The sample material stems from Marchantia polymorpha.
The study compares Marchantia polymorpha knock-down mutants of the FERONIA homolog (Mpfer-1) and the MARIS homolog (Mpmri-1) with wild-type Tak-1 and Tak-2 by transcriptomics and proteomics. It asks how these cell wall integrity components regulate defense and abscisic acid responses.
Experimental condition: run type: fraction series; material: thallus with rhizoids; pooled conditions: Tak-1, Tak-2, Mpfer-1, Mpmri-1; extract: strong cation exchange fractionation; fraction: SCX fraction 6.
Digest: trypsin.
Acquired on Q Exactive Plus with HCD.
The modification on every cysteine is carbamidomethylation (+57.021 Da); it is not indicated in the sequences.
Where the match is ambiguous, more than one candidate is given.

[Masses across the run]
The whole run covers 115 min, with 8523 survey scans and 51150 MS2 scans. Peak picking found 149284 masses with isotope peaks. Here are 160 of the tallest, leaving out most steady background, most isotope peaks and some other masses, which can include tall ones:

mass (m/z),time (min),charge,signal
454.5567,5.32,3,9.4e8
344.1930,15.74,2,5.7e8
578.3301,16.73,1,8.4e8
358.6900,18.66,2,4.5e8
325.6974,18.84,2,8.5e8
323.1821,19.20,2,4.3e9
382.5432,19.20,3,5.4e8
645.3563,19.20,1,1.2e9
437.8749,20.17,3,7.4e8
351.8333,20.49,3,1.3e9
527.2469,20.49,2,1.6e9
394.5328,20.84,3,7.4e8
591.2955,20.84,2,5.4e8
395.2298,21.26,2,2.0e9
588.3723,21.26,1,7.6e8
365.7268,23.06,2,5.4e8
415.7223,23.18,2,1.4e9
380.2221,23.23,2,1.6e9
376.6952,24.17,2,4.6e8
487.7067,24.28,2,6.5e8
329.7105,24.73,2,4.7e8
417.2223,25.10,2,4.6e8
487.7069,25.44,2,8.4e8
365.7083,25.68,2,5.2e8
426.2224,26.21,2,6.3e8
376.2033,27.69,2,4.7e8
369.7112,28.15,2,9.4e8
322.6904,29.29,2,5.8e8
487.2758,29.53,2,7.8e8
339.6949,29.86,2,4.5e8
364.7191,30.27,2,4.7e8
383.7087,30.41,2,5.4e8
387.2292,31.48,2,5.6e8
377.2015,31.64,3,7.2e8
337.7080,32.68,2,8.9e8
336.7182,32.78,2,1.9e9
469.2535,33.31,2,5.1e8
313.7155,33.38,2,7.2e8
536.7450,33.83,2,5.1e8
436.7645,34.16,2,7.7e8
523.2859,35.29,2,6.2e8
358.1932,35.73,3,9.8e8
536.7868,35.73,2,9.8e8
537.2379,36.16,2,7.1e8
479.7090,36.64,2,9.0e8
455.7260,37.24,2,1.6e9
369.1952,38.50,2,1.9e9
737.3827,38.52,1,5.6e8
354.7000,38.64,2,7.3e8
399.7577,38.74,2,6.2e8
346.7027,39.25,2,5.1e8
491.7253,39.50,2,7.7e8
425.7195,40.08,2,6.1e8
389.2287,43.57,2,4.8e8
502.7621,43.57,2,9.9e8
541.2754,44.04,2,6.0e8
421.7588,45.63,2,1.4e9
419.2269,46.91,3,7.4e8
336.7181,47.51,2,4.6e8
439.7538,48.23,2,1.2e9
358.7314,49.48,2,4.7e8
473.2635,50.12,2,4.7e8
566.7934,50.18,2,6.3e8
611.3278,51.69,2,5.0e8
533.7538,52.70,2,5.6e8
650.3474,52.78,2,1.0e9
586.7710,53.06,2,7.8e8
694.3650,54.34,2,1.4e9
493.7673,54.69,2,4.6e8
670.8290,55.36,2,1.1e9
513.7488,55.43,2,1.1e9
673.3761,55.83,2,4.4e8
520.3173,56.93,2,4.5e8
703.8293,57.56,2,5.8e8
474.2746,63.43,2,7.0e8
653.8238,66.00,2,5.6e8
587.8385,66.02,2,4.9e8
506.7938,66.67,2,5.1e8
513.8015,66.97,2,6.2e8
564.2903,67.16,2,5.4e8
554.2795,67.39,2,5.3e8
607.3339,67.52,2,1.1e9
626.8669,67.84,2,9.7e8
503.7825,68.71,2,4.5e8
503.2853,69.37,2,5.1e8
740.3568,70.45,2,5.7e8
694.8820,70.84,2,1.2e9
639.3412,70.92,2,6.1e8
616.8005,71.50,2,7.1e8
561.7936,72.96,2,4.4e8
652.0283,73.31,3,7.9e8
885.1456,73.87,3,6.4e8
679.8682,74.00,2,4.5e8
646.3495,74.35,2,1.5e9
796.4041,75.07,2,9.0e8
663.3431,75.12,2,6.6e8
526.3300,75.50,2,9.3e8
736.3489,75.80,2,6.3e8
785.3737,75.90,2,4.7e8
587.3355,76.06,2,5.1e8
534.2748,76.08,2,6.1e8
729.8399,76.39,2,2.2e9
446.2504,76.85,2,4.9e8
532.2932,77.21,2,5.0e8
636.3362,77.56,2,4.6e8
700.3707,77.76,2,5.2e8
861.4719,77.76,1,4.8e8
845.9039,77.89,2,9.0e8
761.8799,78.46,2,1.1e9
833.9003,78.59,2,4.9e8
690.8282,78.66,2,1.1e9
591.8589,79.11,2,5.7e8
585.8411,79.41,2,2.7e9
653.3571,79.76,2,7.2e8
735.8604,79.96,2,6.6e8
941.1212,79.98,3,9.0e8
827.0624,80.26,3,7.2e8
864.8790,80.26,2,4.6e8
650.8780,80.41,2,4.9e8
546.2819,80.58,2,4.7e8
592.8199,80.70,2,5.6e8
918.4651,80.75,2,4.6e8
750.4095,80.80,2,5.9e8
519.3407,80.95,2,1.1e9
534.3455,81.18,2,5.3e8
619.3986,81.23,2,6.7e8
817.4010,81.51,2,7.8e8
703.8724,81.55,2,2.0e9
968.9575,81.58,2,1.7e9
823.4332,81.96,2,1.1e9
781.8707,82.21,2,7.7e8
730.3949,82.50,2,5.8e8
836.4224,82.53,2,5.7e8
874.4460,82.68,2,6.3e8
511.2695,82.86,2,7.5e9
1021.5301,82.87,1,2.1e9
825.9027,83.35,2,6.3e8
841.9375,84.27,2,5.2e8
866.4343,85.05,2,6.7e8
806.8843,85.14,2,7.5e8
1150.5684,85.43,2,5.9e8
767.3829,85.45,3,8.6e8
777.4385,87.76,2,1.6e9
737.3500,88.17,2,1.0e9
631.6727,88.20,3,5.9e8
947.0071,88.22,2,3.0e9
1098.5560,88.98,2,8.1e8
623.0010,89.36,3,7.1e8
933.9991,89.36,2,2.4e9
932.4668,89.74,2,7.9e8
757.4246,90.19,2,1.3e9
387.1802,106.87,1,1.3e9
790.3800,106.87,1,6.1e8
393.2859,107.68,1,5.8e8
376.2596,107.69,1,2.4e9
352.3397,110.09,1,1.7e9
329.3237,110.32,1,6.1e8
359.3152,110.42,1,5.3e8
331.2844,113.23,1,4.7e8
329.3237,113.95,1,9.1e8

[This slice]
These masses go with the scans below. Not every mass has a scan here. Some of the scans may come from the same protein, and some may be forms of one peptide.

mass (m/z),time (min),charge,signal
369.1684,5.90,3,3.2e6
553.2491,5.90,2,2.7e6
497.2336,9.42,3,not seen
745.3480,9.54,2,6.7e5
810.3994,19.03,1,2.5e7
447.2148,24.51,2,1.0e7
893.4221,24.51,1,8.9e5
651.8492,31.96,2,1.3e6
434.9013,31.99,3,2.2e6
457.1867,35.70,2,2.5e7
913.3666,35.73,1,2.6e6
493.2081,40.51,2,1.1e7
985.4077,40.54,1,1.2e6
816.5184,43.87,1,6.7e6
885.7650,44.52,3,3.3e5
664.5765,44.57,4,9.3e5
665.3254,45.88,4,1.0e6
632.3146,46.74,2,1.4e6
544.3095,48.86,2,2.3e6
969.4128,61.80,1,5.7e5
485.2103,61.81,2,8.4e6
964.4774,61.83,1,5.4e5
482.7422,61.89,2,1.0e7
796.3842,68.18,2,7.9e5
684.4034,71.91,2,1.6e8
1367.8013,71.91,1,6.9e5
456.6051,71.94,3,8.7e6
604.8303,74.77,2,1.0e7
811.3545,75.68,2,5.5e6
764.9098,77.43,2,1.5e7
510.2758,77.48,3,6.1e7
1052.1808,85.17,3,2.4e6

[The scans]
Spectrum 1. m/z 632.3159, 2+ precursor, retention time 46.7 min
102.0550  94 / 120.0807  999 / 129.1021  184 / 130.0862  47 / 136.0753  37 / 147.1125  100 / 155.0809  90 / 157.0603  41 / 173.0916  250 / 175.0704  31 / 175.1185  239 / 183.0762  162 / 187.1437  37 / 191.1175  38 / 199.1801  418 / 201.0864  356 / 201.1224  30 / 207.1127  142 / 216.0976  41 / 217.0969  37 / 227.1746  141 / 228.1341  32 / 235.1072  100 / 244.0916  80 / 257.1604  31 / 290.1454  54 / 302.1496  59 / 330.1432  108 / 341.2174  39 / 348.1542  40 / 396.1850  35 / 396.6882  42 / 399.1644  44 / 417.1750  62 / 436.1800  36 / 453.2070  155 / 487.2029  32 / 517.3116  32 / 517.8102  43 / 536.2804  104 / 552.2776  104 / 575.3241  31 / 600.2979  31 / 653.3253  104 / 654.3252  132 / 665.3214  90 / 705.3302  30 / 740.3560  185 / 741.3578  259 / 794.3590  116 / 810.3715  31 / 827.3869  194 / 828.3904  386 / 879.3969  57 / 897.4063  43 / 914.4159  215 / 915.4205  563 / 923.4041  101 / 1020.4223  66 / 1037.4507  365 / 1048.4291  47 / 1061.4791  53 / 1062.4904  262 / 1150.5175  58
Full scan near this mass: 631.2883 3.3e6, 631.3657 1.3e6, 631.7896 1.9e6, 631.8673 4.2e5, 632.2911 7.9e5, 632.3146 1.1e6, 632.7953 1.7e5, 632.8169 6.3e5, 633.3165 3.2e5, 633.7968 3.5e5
Proposed sequence: LLNEEEGGFQK (99%)
Interpreted peaks:
- 102.0550: imm(E)
- 120.0807: imm(F)
- 129.1021: y1-H2O+
- 130.0862: y1-NH3+
- 147.1125: y1+
- 199.1801: a2+
- 227.1746: b2+
- 244.0916: internal-EGG
- 257.1604: y2-H2O+
- 341.2174: b3+
- 453.2070: y8-H2O++
- 536.2804: y5+
- 665.3214: y6+
- 794.3590: y7+
- 923.4041: y8+
- 1020.4223: y9-NH3+
- 1037.4507: y9+
Probable second peptide in the scan: EAFSSSTVYDR/2 at m/z 631.29, with y1+ 175.1185, b2+ 201.0864, y2+ 290.1454, b3+ 348.1542, y4+ 552.2776, y5+ 653.3253, y6+ 740.3560, y7+ 827.3869, y8+ 914.4159, y9+ 1061.4791

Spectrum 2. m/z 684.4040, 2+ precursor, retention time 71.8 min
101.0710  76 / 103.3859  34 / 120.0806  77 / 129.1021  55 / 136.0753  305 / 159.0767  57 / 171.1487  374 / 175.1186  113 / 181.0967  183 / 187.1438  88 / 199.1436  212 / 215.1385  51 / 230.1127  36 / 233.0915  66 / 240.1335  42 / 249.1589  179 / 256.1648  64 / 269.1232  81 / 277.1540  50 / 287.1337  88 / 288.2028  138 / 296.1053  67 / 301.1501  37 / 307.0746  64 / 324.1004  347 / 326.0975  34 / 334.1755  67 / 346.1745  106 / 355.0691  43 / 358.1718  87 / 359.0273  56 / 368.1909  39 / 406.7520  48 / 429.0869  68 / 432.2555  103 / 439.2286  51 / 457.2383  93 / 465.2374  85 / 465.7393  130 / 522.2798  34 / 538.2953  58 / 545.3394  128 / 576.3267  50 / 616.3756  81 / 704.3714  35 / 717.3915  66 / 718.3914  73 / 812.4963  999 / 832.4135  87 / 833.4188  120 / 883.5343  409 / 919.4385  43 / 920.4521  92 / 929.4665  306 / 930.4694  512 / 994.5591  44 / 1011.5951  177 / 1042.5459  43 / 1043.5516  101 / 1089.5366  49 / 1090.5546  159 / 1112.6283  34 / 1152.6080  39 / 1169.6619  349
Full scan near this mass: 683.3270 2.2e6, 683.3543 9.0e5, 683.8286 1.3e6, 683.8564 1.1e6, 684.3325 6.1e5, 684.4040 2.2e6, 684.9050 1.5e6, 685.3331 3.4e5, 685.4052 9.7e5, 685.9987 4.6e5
Proposed sequence: VVGTQAPVALGSLR (99%)
Interpreted peaks:
- 101.0710: imm(Q)
- 159.0767: internal-GT
- 171.1487: a2+
- 175.1186: y1+
- 199.1436: b2+
- 230.1127: internal-TQ
- 256.1648: b3+
- 269.1232: internal-GTQ-H2O
- 287.1337: internal-GTQ
- 288.2028: y2+
- 301.1501: internal-TQA
- 358.1718: internal-GTQA
- 406.7520: y8++
- 432.2555: y4+
- 538.2953: b6-H2O+
- 545.3394: y5+
- 576.3267: y12-H2O++
- 616.3756: y6+
- 812.4963: y8+
- 883.5343: y9+
- 994.5591: y10-NH3+
- 1011.5951: y10+
- 1169.6619: y12+

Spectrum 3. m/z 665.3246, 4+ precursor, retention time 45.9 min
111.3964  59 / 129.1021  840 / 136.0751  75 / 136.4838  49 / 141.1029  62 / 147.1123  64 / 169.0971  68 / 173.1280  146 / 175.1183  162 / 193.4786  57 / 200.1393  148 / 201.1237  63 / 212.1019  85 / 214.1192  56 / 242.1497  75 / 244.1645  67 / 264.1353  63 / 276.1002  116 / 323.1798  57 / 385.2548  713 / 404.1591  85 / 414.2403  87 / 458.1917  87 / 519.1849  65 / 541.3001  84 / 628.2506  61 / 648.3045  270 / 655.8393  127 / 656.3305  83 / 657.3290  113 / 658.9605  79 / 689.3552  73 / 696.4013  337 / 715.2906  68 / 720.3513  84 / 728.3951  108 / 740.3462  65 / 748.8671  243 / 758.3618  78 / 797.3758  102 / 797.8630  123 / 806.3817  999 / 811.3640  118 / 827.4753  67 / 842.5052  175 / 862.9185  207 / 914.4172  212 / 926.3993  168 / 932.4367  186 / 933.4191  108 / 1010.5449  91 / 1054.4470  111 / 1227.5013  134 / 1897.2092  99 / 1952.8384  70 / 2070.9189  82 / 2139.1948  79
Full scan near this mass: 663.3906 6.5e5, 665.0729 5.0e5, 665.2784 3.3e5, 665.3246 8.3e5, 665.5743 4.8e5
Proposed sequence: AKPASSDTSSLN(+0.98)GENDAGEKPVDPIR isolated at M+2 (90%)
Interpreted peaks:
- 141.1029: internal-PA-CO
- 169.0971: internal-PA
- 173.1280: internal-SL-CO
- 175.1183: y1+
- 200.1393: b2+
- 201.1237: internal-SL
- 385.2548: y3+
- 541.3001: y10++
- 655.8393: y12++
- 657.3290: b7+
- 696.4013: y6+
- 720.3513: y13++
- 740.3462: b8-H2O+
- 748.8671: y14++
- 758.3618: b8+
- 797.3758: y15-H2O++
- 797.8630: y15-NH3++
- 806.3817: y15++
- 862.9185: y16++
- 914.4172: b10-H2O+
- 932.4367: b10+
- 1010.5449: y9+

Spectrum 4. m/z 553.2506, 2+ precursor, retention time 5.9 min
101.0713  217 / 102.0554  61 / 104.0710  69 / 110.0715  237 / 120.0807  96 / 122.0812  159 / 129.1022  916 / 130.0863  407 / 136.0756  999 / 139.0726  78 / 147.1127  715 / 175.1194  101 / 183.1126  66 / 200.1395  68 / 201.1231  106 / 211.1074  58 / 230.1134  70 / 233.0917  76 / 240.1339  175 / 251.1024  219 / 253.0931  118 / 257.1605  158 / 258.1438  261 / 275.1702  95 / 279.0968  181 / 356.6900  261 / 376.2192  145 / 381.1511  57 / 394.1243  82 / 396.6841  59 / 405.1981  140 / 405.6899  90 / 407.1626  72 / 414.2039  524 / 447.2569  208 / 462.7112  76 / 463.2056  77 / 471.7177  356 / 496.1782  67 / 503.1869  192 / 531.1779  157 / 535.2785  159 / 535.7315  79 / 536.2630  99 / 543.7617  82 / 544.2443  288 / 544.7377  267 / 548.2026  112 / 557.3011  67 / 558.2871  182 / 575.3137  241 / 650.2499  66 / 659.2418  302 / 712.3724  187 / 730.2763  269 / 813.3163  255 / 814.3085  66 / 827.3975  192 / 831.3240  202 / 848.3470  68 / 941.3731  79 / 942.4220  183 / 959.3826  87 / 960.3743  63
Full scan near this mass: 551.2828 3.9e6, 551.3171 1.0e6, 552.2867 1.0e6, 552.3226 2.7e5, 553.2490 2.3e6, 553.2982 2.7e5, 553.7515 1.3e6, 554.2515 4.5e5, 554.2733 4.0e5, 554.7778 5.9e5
Proposed sequence: YDDHQATQK (99%)
Interpreted peaks:
- 101.0713: imm(Q)
- 110.0715: imm(H)
- 129.1022: y1-H2O+
- 130.0863: y1-NH3+
- 136.0756: imm(Y)
- 147.1127: y1+
- 230.1134: internal-TQ
- 251.1024: a2+
- 253.0931: internal-DH
- 257.1605: y2-H2O+
- 258.1438: y2-NH3+
- 275.1702: y2+
- 279.0968: b2+
- 356.6900: y6++
- 376.2192: y3+
- 381.1511: internal-DHQ
- 394.1243: b3+
- 405.1981: y7-H2O++
- 405.6899: y7-NH3++
- 407.1626: b7-H2O++
- 414.2039: y7++
- 447.2569: y4+
- 462.7112: y8-H2O++
- 463.2056: y8-NH3++
- 471.7177: y8++
- 496.1782: internal-DDHQ
- 503.1869: a4+
- 531.1779: b4+
- 544.2443: parent-H2O++
- 544.7377: parent-NH3++
- 557.3011: y5-H2O+
- 558.2871: y5-NH3+
- 575.3137: y5+
- 659.2418: b5+
- 712.3724: y6+
- 730.2763: b6+
- 813.3163: b7-H2O+
- 827.3975: y7+
- 831.3240: b7+
- 941.3731: b8-H2O+
- 942.4220: y8+
- 959.3826: b8+

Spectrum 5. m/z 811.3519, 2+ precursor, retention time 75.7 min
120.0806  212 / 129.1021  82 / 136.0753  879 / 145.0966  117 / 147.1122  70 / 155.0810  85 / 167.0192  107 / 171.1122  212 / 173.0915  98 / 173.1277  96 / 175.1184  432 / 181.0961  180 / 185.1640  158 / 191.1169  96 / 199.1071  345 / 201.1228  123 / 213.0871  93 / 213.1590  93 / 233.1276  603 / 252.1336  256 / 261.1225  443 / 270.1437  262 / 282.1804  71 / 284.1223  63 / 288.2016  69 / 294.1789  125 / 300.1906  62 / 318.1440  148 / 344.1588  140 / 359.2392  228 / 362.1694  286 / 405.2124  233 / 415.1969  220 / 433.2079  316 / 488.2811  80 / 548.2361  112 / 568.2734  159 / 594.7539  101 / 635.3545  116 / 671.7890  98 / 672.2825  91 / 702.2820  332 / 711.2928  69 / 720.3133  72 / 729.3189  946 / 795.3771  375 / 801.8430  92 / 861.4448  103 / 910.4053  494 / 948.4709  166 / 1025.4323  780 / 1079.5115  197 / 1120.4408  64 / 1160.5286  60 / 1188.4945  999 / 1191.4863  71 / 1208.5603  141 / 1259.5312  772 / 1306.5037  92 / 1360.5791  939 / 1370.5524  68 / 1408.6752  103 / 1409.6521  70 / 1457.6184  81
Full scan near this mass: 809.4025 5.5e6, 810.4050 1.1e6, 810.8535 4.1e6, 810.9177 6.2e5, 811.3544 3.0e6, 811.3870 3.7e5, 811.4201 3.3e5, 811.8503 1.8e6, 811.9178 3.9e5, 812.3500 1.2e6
Proposed sequence: YPTAYDDCFEAIR isolated at M+1 (99%)
Interpreted peaks:
- 120.0806: imm(F)
- 136.0753: imm(Y)
- 145.0966: internal-TA-CO
- 155.0810: internal-TA-H2O
- 171.1122: internal-PT-CO
- 173.0915: internal-TA
- 175.1184: y1+
- 181.0961: internal-PT-H2O
- 199.1071: internal-PT
- 233.1276: a2+
- 252.1336: internal-PTA-H2O
- 261.1225: b2+
- 270.1437: internal-PTA
- 288.2016: y2+
- 344.1588: b3-H2O+
- 359.2392: y3+
- 362.1694: b3+
- 405.2124: a4+
- 415.1969: b4-H2O+
- 433.2079: b4+
- 488.2811: y4+
- 548.2361: internal-PTAYD
- 594.7539: y9++
- 635.3545: y5+
- 671.7890: y11-H2O++
- 672.2825: y11-NH3++
- 711.2928: b6+
- 720.3133: y12-H2O++
- 729.3189: y12++
- 795.3771: y6+
- 801.8430: parent-H2O++
- 910.4053: y7+
- 1025.4323: y8+
- 1188.4945: y9+
- 1259.5312: y10+
- 1360.5791: y11+
- 1457.6184: y12+

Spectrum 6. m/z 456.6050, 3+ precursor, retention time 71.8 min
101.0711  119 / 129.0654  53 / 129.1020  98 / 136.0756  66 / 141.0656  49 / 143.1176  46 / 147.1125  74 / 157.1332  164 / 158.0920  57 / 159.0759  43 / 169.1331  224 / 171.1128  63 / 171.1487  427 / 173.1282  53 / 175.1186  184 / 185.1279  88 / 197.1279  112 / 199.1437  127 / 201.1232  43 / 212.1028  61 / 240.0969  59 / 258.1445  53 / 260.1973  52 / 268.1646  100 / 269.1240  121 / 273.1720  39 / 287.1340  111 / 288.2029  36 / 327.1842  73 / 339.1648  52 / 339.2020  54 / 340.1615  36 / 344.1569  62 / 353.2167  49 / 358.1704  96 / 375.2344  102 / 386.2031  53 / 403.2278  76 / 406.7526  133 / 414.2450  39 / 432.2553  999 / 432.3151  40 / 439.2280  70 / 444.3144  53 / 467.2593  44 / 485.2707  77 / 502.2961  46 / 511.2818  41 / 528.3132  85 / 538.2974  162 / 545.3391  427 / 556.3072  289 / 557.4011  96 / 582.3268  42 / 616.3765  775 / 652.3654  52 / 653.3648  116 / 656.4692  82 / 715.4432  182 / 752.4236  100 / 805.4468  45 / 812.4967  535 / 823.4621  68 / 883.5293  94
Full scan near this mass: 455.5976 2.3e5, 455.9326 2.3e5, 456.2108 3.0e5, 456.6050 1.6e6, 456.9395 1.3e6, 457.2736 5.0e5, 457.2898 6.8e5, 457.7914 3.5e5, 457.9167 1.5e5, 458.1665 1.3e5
Same neutral mass as scan 2, in a different charge state and at about the same time. Shared peaks include that scan's y1+, y2+, y4+, y5+, y6+, y8+, y8++ and y9+.
Proposed sequence: VVGTQAPVALGSLR (99%)
Interpreted peaks:
- 101.0711: imm(Q)
- 141.0656: internal-GT-H2O
- 143.1176: internal-VA-CO
- 157.1332: internal-AL-CO
- 158.0920: y1-NH3+
- 159.0759: internal-GT
- 169.1331: internal-PV-CO
- 171.1128: internal-VA
- 171.1487: a2+
- 173.1282: internal-SL-CO
- 175.1186: y1+
- 185.1279: internal-AL
- 197.1279: internal-PV
- 199.1437: b2+
- 201.1232: internal-SL
- 258.1445: internal-VGT
- 268.1646: internal-APV
- 269.1240: internal-GTQ-H2O
- 273.1720: y5++
- 287.1340: internal-GTQ
- 288.2029: y2+
- 339.2020: b4-H2O+
- 358.1704: internal-GTQA
- 375.2344: y3+
- 386.2031: internal-VGTQ
- 406.7526: y8++
- 414.2450: y4-H2O+
- 432.2553: y4+
- 467.2593: b5-H2O+
- 485.2707: b5+
- 528.3132: y5-NH3+
- 538.2974: b6-H2O+
- 545.3391: y5+
- 556.3072: b6+
- 616.3765: y6+
- 653.3648: b7+
- 715.4432: y7+
- 752.4236: b8+
- 805.4468: b9-H2O+
- 812.4967: y8+
- 823.4621: b9+
- 883.5293: y9+

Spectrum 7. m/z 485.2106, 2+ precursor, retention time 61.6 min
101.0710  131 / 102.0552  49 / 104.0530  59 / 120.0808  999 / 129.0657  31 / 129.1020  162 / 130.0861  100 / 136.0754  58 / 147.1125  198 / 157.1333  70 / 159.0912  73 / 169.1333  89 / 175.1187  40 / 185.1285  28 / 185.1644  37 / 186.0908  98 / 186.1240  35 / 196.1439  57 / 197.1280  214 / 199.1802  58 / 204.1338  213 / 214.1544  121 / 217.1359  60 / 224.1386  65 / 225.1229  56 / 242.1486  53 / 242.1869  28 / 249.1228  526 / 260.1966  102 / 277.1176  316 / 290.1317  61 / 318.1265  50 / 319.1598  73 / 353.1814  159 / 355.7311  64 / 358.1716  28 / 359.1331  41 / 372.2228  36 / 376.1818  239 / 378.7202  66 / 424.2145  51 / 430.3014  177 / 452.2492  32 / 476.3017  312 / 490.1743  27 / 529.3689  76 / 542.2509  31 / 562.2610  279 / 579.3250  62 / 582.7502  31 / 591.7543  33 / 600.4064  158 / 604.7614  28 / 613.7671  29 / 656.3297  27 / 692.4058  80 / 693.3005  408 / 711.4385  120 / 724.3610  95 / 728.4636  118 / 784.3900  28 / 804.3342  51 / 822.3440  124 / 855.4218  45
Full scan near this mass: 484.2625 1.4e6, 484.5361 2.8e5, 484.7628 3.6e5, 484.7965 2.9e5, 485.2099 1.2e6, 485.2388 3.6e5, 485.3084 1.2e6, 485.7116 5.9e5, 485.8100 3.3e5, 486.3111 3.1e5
Proposed sequence: FEMWGDGK (99%)
Interpreted peaks:
- 102.0552: imm(E)
- 104.0530: imm(M)
- 120.0808: imm(F)
- 129.1020: y1-H2O+
- 130.0861: y1-NH3+
- 147.1125: y1+
- 159.0912: imm(W)
- 186.1240: y2-H2O+
- 204.1338: y2+
- 249.1228: a2+
- 277.1176: b2+
- 290.1317: internal-MW-CO
- 318.1265: internal-MW
- 319.1598: y3+
- 358.1716: y4-H2O+
- 359.1331: internal-WGD
- 376.1818: y4+
- 490.1743: internal-MWGD
- 562.2610: y5+
- 693.3005: y6+
- 804.3342: y7-H2O+
- 822.3440: y7+

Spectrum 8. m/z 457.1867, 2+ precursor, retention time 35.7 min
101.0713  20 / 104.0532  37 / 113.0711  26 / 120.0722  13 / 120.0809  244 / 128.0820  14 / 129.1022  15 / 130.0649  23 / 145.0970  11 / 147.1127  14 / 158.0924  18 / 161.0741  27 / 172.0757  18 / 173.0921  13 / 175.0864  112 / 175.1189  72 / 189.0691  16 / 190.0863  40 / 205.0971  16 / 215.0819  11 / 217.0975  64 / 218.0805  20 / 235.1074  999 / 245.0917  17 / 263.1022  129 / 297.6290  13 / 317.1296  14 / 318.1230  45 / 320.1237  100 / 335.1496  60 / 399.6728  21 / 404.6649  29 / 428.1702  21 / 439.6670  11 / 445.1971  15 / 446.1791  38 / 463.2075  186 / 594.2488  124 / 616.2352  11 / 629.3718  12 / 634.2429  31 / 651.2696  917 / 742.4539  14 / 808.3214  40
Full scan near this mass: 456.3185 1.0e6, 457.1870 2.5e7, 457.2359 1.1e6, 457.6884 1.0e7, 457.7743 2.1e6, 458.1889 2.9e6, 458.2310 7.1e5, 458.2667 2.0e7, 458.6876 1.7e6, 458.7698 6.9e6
Proposed sequence: DFGMQCR (99%)
Interpreted peaks:
- 101.0713: imm(Q)
- 104.0532: imm(M)
- 120.0809: imm(F)
- 158.0924: y1-NH3+
- 161.0741: internal-GM-CO
- 175.1189: y1+
- 189.0691: internal-GM
- 205.0971: internal-FG
- 235.1074: a2+
- 245.0917: b2-H2O+
- 263.1022: b2+
- 297.6290: y4++
- 317.1296: internal-GMQ
- 318.1230: y2-NH3+
- 320.1237: b3+
- 335.1496: y2+
- 399.6728: y6++
- 445.1971: y3-H2O+
- 446.1791: y3-NH3+
- 463.2075: y3+
- 594.2488: y4+
- 634.2429: y5-NH3+
- 651.2696: y5+

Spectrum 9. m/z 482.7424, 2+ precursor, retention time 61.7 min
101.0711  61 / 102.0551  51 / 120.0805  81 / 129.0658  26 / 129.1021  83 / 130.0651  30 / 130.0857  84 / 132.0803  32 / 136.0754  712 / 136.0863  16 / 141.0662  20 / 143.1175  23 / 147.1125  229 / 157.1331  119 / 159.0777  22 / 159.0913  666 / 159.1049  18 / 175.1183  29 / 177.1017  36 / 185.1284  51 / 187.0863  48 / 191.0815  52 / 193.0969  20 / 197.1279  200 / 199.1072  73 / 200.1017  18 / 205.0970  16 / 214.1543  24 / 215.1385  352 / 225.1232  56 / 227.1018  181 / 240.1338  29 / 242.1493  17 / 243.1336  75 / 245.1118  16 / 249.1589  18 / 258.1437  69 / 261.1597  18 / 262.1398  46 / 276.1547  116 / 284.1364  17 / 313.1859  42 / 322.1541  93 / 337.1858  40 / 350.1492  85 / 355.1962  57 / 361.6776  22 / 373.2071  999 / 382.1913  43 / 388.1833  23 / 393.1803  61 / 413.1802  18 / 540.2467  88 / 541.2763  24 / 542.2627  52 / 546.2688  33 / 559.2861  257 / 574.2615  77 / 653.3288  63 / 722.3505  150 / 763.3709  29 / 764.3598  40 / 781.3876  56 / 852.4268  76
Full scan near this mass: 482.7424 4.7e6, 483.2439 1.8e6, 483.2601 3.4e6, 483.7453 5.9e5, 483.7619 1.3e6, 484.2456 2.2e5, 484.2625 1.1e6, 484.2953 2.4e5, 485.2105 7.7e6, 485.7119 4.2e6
Proposed sequence: ELYWPEK (99%)
Interpreted peaks:
- 102.0551: a1+
- 129.1021: y1-H2O+
- 130.0857: y1-NH3+
- 136.0754: imm(Y)
- 147.1125: y1+
- 159.0913: imm(W)
- 199.1072: internal-PE-CO
- 215.1385: a2+
- 225.1232: b2-H2O+
- 227.1018: internal-PE
- 243.1336: b2+
- 258.1437: y2-H2O+
- 276.1547: y2+
- 284.1364: internal-WP
- 322.1541: internal-YW-CO
- 350.1492: internal-YW
- 355.1962: y3-H2O+
- 361.6776: y5++
- 373.2071: y3+
- 388.1833: b3-H2O+
- 413.1802: internal-WPE
- 541.2763: y4-H2O+
- 542.2627: y4-NH3+
- 559.2861: y4+
- 574.2615: b4-H2O+
- 722.3505: y5+
Probable second peptide in the scan: LAQIFMDK/2 at m/z 483.26, with b2+ 185.1284, y2+ 262.1398, b3+ 313.1859, y3+ 393.1803, y4+ 540.2467, y5+ 653.3288, y6+ 781.3876, y7+ 852.4268

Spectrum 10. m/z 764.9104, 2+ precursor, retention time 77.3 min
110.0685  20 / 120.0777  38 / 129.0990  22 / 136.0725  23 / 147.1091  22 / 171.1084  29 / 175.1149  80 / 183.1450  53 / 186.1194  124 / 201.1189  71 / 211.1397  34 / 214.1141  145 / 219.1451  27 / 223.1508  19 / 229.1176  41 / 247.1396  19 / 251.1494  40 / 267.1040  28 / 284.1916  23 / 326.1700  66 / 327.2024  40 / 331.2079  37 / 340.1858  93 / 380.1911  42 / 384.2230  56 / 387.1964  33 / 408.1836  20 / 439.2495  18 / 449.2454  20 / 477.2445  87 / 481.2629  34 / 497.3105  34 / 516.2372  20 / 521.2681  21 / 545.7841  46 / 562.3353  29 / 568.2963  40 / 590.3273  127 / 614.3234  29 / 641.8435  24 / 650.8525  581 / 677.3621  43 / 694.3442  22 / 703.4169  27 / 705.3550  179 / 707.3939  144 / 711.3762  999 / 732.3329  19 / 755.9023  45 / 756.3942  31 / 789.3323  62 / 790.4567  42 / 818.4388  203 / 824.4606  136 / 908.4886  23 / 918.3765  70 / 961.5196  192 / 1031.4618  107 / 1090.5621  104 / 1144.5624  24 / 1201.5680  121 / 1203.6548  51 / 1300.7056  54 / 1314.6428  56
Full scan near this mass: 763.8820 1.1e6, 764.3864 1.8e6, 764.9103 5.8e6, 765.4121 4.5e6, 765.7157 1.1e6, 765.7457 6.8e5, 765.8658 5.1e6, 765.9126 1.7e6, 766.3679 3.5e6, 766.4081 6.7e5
Proposed sequence: DLPIEHIPGPEGVR (99%)
Interpreted peaks:
- 229.1176: b2+
- 251.1494: internal-HI
- 326.1700: b3+
- 331.2079: y3+
- 340.1858: internal-PIE
- 380.1911: internal-IEH
- 439.2495: b4+
- 449.2454: b8-H2O++
- 477.2445: internal-PIEH
- 481.2629: y9++
- 545.7841: y10++
- 568.2963: b5+
- 590.3273: internal-PIEHI
- 614.3234: y6+
- 641.8435: y12-H2O++
- 650.8525: y12++
- 677.3621: a6+
- 694.3442: y7-NH3+
- 705.3550: b6+
- 707.3939: y13++
- 711.3762: y7+
- 755.9023: parent-H2O++
- 756.3942: parent-NH3++
- 818.4388: b7+
- 824.4606: y8+
- 961.5196: y9+
- 1090.5621: y10+
- 1203.6548: y11+
- 1300.7056: y12+

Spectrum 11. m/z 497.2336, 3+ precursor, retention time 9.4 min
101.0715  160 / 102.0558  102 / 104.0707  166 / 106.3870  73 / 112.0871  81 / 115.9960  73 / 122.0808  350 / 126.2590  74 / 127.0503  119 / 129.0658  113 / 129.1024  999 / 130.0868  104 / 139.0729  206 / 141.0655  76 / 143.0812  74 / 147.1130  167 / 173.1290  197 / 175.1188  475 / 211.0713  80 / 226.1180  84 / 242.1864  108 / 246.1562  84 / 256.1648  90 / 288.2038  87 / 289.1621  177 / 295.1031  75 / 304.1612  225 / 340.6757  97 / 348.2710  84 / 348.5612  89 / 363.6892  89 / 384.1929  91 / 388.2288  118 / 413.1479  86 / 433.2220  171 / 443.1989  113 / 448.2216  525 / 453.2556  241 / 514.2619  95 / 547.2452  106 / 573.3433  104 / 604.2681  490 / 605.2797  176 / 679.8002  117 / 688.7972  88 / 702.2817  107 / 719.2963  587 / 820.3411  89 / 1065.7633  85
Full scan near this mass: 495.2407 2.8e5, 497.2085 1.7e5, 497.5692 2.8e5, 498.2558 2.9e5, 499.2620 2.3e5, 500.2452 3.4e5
Proposed sequence: IKEGANGTDGNEER (98%)
Interpreted peaks:
- 102.0558: imm(E)
- 112.0871: imm(R-NH3)
- 175.1188: y1+
- 242.1864: b2+
- 304.1612: y2+
- 547.2452: y4+
- 604.2681: y5+
- 679.8002: y13-H2O++
- 688.7972: y13++
- 719.2963: y6+
- 820.3411: y7+

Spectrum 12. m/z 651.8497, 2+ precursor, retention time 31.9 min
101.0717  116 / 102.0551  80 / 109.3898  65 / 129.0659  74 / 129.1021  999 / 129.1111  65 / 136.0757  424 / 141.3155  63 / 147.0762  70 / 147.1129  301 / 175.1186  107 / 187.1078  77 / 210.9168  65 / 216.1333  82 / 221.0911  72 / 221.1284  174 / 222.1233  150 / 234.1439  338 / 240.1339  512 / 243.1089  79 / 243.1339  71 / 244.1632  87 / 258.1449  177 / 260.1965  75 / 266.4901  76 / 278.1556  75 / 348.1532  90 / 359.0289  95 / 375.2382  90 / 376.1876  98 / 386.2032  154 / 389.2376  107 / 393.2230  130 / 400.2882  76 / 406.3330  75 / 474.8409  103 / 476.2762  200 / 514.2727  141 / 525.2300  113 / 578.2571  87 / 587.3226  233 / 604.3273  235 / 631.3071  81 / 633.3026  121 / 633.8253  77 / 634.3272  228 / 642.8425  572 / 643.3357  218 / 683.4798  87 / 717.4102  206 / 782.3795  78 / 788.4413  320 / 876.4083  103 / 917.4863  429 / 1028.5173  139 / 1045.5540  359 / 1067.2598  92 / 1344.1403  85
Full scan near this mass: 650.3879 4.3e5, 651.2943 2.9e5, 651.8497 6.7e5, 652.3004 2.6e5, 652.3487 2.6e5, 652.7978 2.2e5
Proposed sequence: EKQEALQELSK (99%)
Interpreted peaks:
- 101.0717: imm(Q)
- 102.0551: a1+
- 129.1021: y1-H2O+
- 147.1129: y1+
- 216.1333: y2-H2O+
- 234.1439: y2+
- 240.1339: b2-H2O+
- 243.1339: internal-EL
- 258.1449: b2+
- 386.2032: b3+
- 476.2762: y4+
- 514.2727: y9-H2O++
- 587.3226: y10++
- 604.3273: y5+
- 642.8425: parent-H2O++
- 643.3357: parent-NH3++
- 717.4102: y6+
- 788.4413: y7+
- 917.4863: y8+
- 1028.5173: y9-NH3+
- 1045.5540: y9+

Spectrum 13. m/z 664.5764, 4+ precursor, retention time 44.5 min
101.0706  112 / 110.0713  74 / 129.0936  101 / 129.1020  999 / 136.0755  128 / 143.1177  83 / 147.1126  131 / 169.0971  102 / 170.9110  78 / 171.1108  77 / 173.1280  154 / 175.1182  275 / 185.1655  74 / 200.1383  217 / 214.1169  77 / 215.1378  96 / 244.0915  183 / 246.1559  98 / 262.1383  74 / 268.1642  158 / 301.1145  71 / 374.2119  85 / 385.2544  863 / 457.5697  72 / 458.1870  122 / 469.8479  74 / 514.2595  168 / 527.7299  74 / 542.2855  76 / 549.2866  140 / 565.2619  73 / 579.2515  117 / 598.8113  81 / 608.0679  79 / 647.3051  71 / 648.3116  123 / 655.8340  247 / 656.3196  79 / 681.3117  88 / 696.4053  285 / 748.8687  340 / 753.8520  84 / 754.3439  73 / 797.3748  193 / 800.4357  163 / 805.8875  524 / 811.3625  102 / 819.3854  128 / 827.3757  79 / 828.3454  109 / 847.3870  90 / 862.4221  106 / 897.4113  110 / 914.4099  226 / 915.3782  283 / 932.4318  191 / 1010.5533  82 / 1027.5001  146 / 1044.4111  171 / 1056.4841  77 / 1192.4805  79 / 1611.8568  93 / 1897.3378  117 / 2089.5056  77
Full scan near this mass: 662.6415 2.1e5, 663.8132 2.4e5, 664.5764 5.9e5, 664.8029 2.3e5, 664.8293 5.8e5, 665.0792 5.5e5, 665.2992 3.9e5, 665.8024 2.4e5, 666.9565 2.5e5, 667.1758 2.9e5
Proposed sequence: AKPASSDTSSLNGENDAGEKPVDPIR (90%)
Interpreted peaks:
- 169.0971: internal-PA
- 175.1182: y1+
- 200.1383: b2+
- 244.0915: internal-EN
- 301.1145: internal-NGE
- 385.2544: y3+
- 458.1870: internal-PASSD
- 514.2595: b11-H2O++
- 542.2855: b6+
- 598.8113: y11++
- 655.8340: y12++
- 696.4053: y6+
- 748.8687: y14++
- 797.3748: y15-NH3++
- 805.8875: y15++
- 819.3854: y24+++
- 827.3757: b9-H2O+
- 862.4221: y16++
- 914.4099: b10-H2O+
- 932.4318: b10+
- 1010.5533: y9+
- 1027.5001: b11-H2O+

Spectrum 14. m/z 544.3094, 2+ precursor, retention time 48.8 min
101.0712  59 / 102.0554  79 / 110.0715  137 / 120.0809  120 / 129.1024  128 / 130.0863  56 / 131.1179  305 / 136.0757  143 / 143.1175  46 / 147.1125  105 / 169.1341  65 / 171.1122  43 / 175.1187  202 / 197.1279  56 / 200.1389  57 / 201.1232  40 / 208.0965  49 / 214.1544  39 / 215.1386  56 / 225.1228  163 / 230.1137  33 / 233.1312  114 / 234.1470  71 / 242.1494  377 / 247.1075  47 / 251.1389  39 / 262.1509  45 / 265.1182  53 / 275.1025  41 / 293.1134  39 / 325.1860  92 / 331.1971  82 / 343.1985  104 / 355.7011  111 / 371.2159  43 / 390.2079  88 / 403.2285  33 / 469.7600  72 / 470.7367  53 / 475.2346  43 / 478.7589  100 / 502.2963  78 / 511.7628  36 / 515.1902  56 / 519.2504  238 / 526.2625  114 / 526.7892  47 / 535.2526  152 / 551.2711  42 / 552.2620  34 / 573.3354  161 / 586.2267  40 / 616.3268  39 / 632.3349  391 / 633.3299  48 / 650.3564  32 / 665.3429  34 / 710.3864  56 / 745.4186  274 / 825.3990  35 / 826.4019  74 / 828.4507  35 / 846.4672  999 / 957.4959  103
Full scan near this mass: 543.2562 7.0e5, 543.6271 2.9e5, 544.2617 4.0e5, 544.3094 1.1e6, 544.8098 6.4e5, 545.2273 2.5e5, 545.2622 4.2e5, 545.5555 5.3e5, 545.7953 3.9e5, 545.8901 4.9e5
Proposed sequence: LQTLLEQSR (99%)
Interpreted peaks:
- 101.0712: imm(Q)
- 102.0554: imm(E)
- 175.1187: y1+
- 197.1279: internal-TL-H2O
- 214.1544: a2+
- 215.1386: internal-TL
- 225.1228: b2-NH3+
- 230.1137: internal-QT
- 242.1494: b2+
- 262.1509: y2+
- 325.1860: b3-H2O+
- 343.1985: b3+
- 390.2079: y3+
- 478.7589: y8-H2O++
- 519.2504: y4+
- 632.3349: y5+
- 745.4186: y6+
- 828.4507: y7-H2O+
- 846.4672: y7+
- 957.4959: y8-NH3+

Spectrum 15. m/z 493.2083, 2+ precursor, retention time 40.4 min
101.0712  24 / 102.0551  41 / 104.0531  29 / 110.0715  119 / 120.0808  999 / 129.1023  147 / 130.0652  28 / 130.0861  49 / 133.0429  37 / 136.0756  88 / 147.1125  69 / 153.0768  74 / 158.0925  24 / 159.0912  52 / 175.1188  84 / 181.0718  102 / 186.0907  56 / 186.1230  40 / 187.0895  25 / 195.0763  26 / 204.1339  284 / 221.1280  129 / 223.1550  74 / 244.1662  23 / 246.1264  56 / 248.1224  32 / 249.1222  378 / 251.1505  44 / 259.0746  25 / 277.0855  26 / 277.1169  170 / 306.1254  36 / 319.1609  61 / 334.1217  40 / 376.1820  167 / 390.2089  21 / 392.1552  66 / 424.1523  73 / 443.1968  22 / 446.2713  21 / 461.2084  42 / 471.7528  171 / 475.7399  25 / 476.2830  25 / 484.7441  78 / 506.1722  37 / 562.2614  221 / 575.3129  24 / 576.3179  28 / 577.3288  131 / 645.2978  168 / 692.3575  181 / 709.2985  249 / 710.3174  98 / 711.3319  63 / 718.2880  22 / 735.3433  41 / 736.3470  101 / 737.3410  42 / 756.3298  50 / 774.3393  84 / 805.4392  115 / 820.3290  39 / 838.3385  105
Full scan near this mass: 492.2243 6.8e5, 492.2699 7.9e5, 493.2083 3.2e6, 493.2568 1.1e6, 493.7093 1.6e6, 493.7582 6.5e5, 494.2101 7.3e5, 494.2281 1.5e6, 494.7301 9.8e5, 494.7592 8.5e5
Against scan 7, this peptide measures about 16.00 Da heavier. Recurring here: that scan's b2+, y1+, y2+, y3+, y4+ and y5+. Shifted by that mass: that scan's y6+ to 709.2985, y7+ to 838.3385.
Proposed sequence: FEM(+15.99)WGDGK (99%)
Interpreted peaks:
- 102.0551: imm(E)
- 104.0531: imm(M)
- 120.0808: imm(F)
- 129.1023: y1-H2O+
- 130.0861: y1-NH3+
- 147.1125: y1+
- 159.0912: imm(W)
- 186.1230: y2-H2O+
- 204.1339: y2+
- 249.1222: a2+
- 259.0746: internal-EM(+15.99)-H2O
- 277.0855: internal-EM(+15.99)
- 277.1169: b2+
- 306.1254: internal-M(+15.99)W-CO
- 319.1609: y3+
- 334.1217: internal-M(+15.99)W
- 376.1820: y4+
- 424.1523: b3+
- 461.2084: parent-CH4SO++
- 506.1722: internal-M(+15.99)WGD
- 562.2614: y5+
- 645.2978: y6-CH4SO+
- 709.2985: y6+
- 774.3393: y7-CH4SO+
- 820.3290: y7-H2O+
- 838.3385: y7+

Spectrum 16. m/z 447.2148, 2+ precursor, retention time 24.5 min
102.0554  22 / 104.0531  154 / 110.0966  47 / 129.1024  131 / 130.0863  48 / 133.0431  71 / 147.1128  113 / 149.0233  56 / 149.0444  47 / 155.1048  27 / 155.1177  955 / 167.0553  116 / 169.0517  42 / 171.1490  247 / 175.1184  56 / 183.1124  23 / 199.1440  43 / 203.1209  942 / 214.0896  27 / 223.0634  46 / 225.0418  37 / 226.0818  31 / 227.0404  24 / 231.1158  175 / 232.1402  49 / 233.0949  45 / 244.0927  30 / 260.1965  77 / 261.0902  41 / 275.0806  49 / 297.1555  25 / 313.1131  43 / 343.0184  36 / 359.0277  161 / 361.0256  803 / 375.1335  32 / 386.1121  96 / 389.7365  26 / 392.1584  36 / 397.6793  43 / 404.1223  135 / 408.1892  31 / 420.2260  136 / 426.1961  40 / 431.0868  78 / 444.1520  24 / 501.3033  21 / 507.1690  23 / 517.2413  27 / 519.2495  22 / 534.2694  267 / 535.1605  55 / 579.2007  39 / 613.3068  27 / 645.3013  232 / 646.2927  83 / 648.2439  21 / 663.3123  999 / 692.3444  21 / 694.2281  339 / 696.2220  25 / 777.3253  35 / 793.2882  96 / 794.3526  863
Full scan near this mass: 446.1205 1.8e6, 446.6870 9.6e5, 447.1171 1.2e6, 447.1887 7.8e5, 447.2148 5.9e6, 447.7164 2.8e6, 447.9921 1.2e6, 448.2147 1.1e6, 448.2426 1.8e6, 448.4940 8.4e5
Proposed sequence: VMENCLK (99%)
Interpreted peaks:
- 102.0554: imm(E)
- 104.0531: imm(M)
- 129.1024: y1-H2O+
- 130.0863: y1-NH3+
- 133.0431: imm(C(cam))
- 147.1128: y1+
- 203.1209: a2+
- 226.0818: internal-EN-H2O
- 231.1158: b2+
- 233.0949: internal-ME-CO
- 244.0927: internal-EN
- 260.1965: y2+
- 261.0902: internal-ME
- 275.0806: internal-NC
- 375.1335: internal-MEN
- 386.1121: internal-ENC-H2O
- 397.6793: y6++
- 404.1223: internal-ENC
- 420.2260: y3+
- 517.2413: y4-NH3+
- 534.2694: y4+
- 535.1605: internal-MENC
- 645.3013: y5-H2O+
- 663.3123: y5+
- 777.3253: y6-NH3+
- 794.3526: y6+

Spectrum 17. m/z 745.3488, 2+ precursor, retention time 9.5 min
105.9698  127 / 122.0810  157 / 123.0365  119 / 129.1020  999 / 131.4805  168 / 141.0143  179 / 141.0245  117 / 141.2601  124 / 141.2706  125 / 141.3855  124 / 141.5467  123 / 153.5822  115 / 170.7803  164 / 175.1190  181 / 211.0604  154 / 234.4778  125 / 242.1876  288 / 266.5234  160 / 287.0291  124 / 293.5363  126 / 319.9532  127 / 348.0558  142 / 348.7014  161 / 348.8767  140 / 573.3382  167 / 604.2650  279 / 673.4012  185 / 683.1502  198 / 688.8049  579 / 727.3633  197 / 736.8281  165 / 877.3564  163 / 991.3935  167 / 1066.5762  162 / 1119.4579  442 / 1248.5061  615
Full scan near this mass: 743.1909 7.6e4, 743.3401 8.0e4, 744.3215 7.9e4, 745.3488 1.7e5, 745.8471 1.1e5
Same neutral mass as scan 11, in a different charge state and at about the same time. Recurring here: scan 11's b2+, y1+, y5+ and y13++.
Proposed sequence: IKEGANGTDGNEER (95%)
Interpreted peaks:
- 175.1190: y1+
- 242.1876: b2+
- 604.2650: y5+
- 688.8049: y13++
- 736.8281: parent-NH3++
- 877.3564: y8+
- 991.3935: y9+
- 1119.4579: y11+
- 1248.5061: y12+

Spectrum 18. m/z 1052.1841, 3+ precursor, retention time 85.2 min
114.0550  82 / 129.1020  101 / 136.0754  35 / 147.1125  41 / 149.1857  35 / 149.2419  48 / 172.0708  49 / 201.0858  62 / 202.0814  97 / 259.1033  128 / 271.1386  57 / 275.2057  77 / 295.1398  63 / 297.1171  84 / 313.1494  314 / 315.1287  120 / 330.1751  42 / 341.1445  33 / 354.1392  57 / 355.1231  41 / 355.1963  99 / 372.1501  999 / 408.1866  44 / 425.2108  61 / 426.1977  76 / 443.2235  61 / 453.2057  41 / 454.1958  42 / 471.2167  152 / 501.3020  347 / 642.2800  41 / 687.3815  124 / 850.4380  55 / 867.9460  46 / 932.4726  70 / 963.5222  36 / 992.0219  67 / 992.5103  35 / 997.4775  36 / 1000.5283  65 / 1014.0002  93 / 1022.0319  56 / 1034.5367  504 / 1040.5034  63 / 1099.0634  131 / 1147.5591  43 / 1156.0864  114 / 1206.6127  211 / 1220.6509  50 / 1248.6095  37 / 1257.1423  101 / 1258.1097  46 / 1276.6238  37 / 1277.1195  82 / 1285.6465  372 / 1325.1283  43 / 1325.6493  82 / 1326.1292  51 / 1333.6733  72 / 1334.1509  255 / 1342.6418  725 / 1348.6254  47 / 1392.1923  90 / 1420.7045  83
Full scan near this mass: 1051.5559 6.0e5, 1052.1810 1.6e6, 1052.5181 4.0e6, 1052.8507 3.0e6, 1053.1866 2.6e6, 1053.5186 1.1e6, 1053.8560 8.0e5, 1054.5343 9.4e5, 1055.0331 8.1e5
Proposed sequence: (+42.01)-ASNGVNGTTNGLYEATNLDKELYWPEKK (99%)
Interpreted peaks:
- 114.0550: b1+
- 129.1020: y1-H2O+
- 136.0754: imm(Y)
- 147.1125: y1+
- 172.0708: internal-NG
- 201.0858: b2+
- 202.0814: internal-SN
- 259.1033: internal-SNG
- 271.1386: internal-NGV
- 275.2057: y2+
- 297.1171: b3-H2O+
- 315.1287: b3+
- 354.1392: b4-H2O+
- 355.1231: b4-NH3+
- 355.1963: internal-PEK
- 372.1501: b4+
- 443.2235: a5+
- 453.2057: b5-H2O+
- 454.1958: b5-NH3+
- 471.2167: b5+
- 501.3020: y4+
- 642.2800: b7+
- 687.3815: y5+
- 850.4380: y6+
- 867.9460: y14++
- 932.4726: y15++
- 963.5222: y7+
- 1014.0002: y16++
- 1099.0634: y18++
- 1147.5591: y19-NH3++
- 1156.0864: y19++
- 1206.6127: y20++
- 1220.6509: y9+
- 1248.6095: y21-NH3++
- 1257.1423: y21++
- 1276.6238: y22-H2O++
- 1277.1195: y22-NH3++
- 1285.6465: y22++
- 1333.6733: y23-H2O++
- 1334.1509: y23-NH3++
- 1342.6418: y23++
- 1392.1923: y24++
- 1420.7045: y25++

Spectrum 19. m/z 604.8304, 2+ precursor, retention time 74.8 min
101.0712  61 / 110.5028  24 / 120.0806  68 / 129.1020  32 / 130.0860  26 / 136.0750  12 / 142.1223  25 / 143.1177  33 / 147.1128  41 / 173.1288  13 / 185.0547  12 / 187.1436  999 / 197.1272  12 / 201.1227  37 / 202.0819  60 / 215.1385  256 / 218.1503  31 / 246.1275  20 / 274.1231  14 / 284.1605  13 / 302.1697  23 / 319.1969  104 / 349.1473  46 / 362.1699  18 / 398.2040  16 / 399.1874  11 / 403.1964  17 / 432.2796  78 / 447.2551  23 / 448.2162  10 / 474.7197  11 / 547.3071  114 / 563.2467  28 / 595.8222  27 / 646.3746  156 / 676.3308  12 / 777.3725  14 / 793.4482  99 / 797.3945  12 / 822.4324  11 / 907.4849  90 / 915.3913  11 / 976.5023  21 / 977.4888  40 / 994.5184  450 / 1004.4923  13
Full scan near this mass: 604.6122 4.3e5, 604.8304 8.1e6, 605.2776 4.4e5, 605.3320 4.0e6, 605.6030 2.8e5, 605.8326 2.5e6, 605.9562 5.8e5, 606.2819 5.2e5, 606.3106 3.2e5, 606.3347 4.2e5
Proposed sequence: TLSNFVDITAK (99%)
Interpreted peaks:
- 120.0806: imm(F)
- 129.1020: y1-H2O+
- 130.0860: y1-NH3+
- 147.1128: y1+
- 187.1436: a2+
- 197.1272: b2-H2O+
- 201.1227: y2-NH3+
- 202.0819: internal-SN
- 215.1385: b2+
- 218.1503: y2+
- 284.1605: b3-H2O+
- 302.1697: b3+
- 319.1969: y3+
- 349.1473: internal-SNF
- 362.1699: internal-FVD
- 398.2040: b4-H2O+
- 399.1874: b4-NH3+
- 432.2796: y4+
- 448.2162: internal-SNFV
- 547.3071: y5+
- 595.8222: parent-H2O++
- 646.3746: y6+
- 777.3725: b7+
- 793.4482: y7+
- 907.4849: y8+
- 976.5023: y9-H2O+
- 977.4888: y9-NH3+
- 994.5184: y9+

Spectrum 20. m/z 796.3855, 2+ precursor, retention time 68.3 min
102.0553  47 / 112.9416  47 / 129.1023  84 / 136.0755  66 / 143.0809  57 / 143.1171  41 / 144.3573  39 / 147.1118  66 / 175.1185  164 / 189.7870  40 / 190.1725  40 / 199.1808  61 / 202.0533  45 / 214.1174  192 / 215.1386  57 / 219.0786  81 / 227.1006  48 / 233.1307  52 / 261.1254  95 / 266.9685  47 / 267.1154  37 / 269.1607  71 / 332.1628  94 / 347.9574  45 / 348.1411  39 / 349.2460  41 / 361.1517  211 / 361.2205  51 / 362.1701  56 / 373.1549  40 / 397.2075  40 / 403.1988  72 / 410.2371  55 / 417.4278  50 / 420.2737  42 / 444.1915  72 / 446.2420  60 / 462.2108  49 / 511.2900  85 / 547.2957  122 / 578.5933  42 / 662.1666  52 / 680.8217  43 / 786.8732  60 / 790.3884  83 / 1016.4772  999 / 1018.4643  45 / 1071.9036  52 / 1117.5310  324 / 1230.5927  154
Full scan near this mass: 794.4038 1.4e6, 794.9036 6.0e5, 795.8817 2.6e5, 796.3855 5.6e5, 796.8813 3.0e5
Proposed sequence: AAAM(+15.99)LTPEQDWSVR isolated at M+1 (99%)
Interpreted peaks:
- 102.0553: imm(E)
- 143.0809: b2+
- 175.1185: y1+
- 214.1174: b3+
- 215.1386: internal-LT
- 219.0786: internal-AM(+15.99)
- 227.1006: internal-PE
- 233.1307: internal-M(+15.99)L-CO
- 261.1254: internal-M(+15.99)L
- 332.1628: internal-AM(+15.99)L
- 361.1517: b4+
- 361.2205: y3+
- 362.1701: internal-M(+15.99)LT
- 403.1988: internal-AAM(+15.99)L
- 410.2371: b5-CH4SO+
- 547.2957: y4+
- 680.8217: y11-NH3++
- 786.8732: parent-H2O++
- 790.3884: y6+
- 1016.4772: y8+
- 1117.5310: y9+
- 1230.5927: y10+

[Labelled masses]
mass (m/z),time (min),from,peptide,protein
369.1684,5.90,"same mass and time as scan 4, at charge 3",YDDHQATQK,TOG domain-containing protein (A0AAF6B522)
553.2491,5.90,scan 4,YDDHQATQK,TOG domain-containing protein (A0AAF6B522)
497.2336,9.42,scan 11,IKEGANGTDGNEER,TOG domain-containing protein (A0AAF6B522)
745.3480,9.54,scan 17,IKEGANGTDGNEER,TOG domain-containing protein (A0AAF6B522)
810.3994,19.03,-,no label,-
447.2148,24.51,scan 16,VMENCLK,NAD-dependent epimerase/dehydratase domain-containing protein (A0A176WQI7)
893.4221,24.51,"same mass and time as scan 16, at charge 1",VMENCLK,NAD-dependent epimerase/dehydratase domain-containing protein (A0A176WQI7)
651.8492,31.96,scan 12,EKQEALQELSK,TOG domain-containing protein (A0AAF6B522)
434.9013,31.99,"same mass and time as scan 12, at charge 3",EKQEALQELSK,TOG domain-containing protein (A0AAF6B522)
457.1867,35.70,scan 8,DFGMQCR,NAD-dependent epimerase/dehydratase domain-containing protein (A0A176WQI7)
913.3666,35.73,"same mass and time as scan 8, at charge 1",DFGMQCR,NAD-dependent epimerase/dehydratase domain-containing protein (A0A176WQI7)
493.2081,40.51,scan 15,FEM(+15.99)WGDGK,NAD-dependent epimerase/dehydratase domain-containing protein (A0A176WQI7)
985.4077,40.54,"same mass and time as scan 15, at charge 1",FEM(+15.99)WGDGK,NAD-dependent epimerase/dehydratase domain-containing protein (A0A176WQI7)
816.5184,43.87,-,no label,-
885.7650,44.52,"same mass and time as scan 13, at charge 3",AKPASSDTSSLNGENDAGEKPVDPIR,TOG domain-containing protein (A0AAF6B522)
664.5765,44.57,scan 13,AKPASSDTSSLNGENDAGEKPVDPIR,TOG domain-containing protein (A0AAF6B522)
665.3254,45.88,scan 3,AKPASSDTSSLN(+0.98)GENDAGEKPVDPIR isolated at M+2,TOG domain-containing protein (A0AAF6B522)
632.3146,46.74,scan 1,LLNEEEGGFQK,TOG domain-containing protein (A0AAF6B522)
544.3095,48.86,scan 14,LQTLLEQSR,TOG domain-containing protein (A0AAF6B522)
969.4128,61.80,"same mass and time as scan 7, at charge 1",FEMWGDGK,NAD-dependent epimerase/dehydratase domain-containing protein (A0A176WQI7)
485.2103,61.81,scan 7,FEMWGDGK,NAD-dependent epimerase/dehydratase domain-containing protein (A0A176WQI7)
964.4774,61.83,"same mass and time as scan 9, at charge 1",ELYWPEK,NAD-dependent epimerase/dehydratase domain-containing protein (A0A176WQI7)
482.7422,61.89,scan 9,ELYWPEK,NAD-dependent epimerase/dehydratase domain-containing protein (A0A176WQI7)
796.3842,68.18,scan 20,AAAM(+15.99)LTPEQDWSVR isolated at M+1,TOG domain-containing protein (A0AAF6B522)
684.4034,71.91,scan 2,VVGTQAPVALGSLR,NAD-dependent epimerase/dehydratase domain-containing protein (A0A176WQI7)
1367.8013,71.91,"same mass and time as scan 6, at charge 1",VVGTQAPVALGSLR,NAD-dependent epimerase/dehydratase domain-containing protein (A0A176WQI7)
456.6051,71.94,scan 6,VVGTQAPVALGSLR,NAD-dependent epimerase/dehydratase domain-containing protein (A0A176WQI7)
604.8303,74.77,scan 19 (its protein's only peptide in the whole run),TLSNFVDITAK,Alpha/beta hydrolase fold-3 domain-containing protein (A0A176WK40) (rests on one peptide)
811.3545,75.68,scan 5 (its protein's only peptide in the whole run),YPTAYDDCFEAIR isolated at M+1,Alpha/beta hydrolase fold-3 domain-containing protein (A0A176WK40) (rests on one peptide)
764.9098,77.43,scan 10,DLPIEHIPGPEGVR,NAD-dependent epimerase/dehydratase domain-containing protein (A0A176WQI7)
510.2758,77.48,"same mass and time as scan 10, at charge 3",DLPIEHIPGPEGVR,NAD-dependent epimerase/dehydratase domain-containing protein (A0A176WQI7)
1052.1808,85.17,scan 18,(+42.01)-ASNGVNGTTNGLYEATNLDKELYWPEKK,NAD-dependent epimerase/dehydratase domain-containing protein (A0A176WQI7)

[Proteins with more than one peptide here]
- Scans 1, 3, 4, 11, 12, 13, 14, 17 and 20: 7 peptides of TOG domain-containing protein (Mp_4g01070, A0AAF6B522). These scans cover residues 23-31, 265-290, 304-317, 513-523, 1229-1242, 1309-1317 and 1349-1359 of its 1564 residues.
- Scans 2, 6, 7, 8, 9, 10, 15, 16 and 18: 7 peptides of NAD-dependent epimerase/dehydratase domain-containing protein (AXG93_464s1100, A0A176WQI7). These scans cover residues 2-29, 83-89, 193-199, 235-242, 293-306 and 360-373 of its 379 residues.
- Scans 5 and 19: 2 peptides of Alpha/beta hydrolase fold-3 domain-containing protein (AXG93_4085s1240, A0A176WK40). These scans cover residues 66-76 and 162-174 of its 356 residues.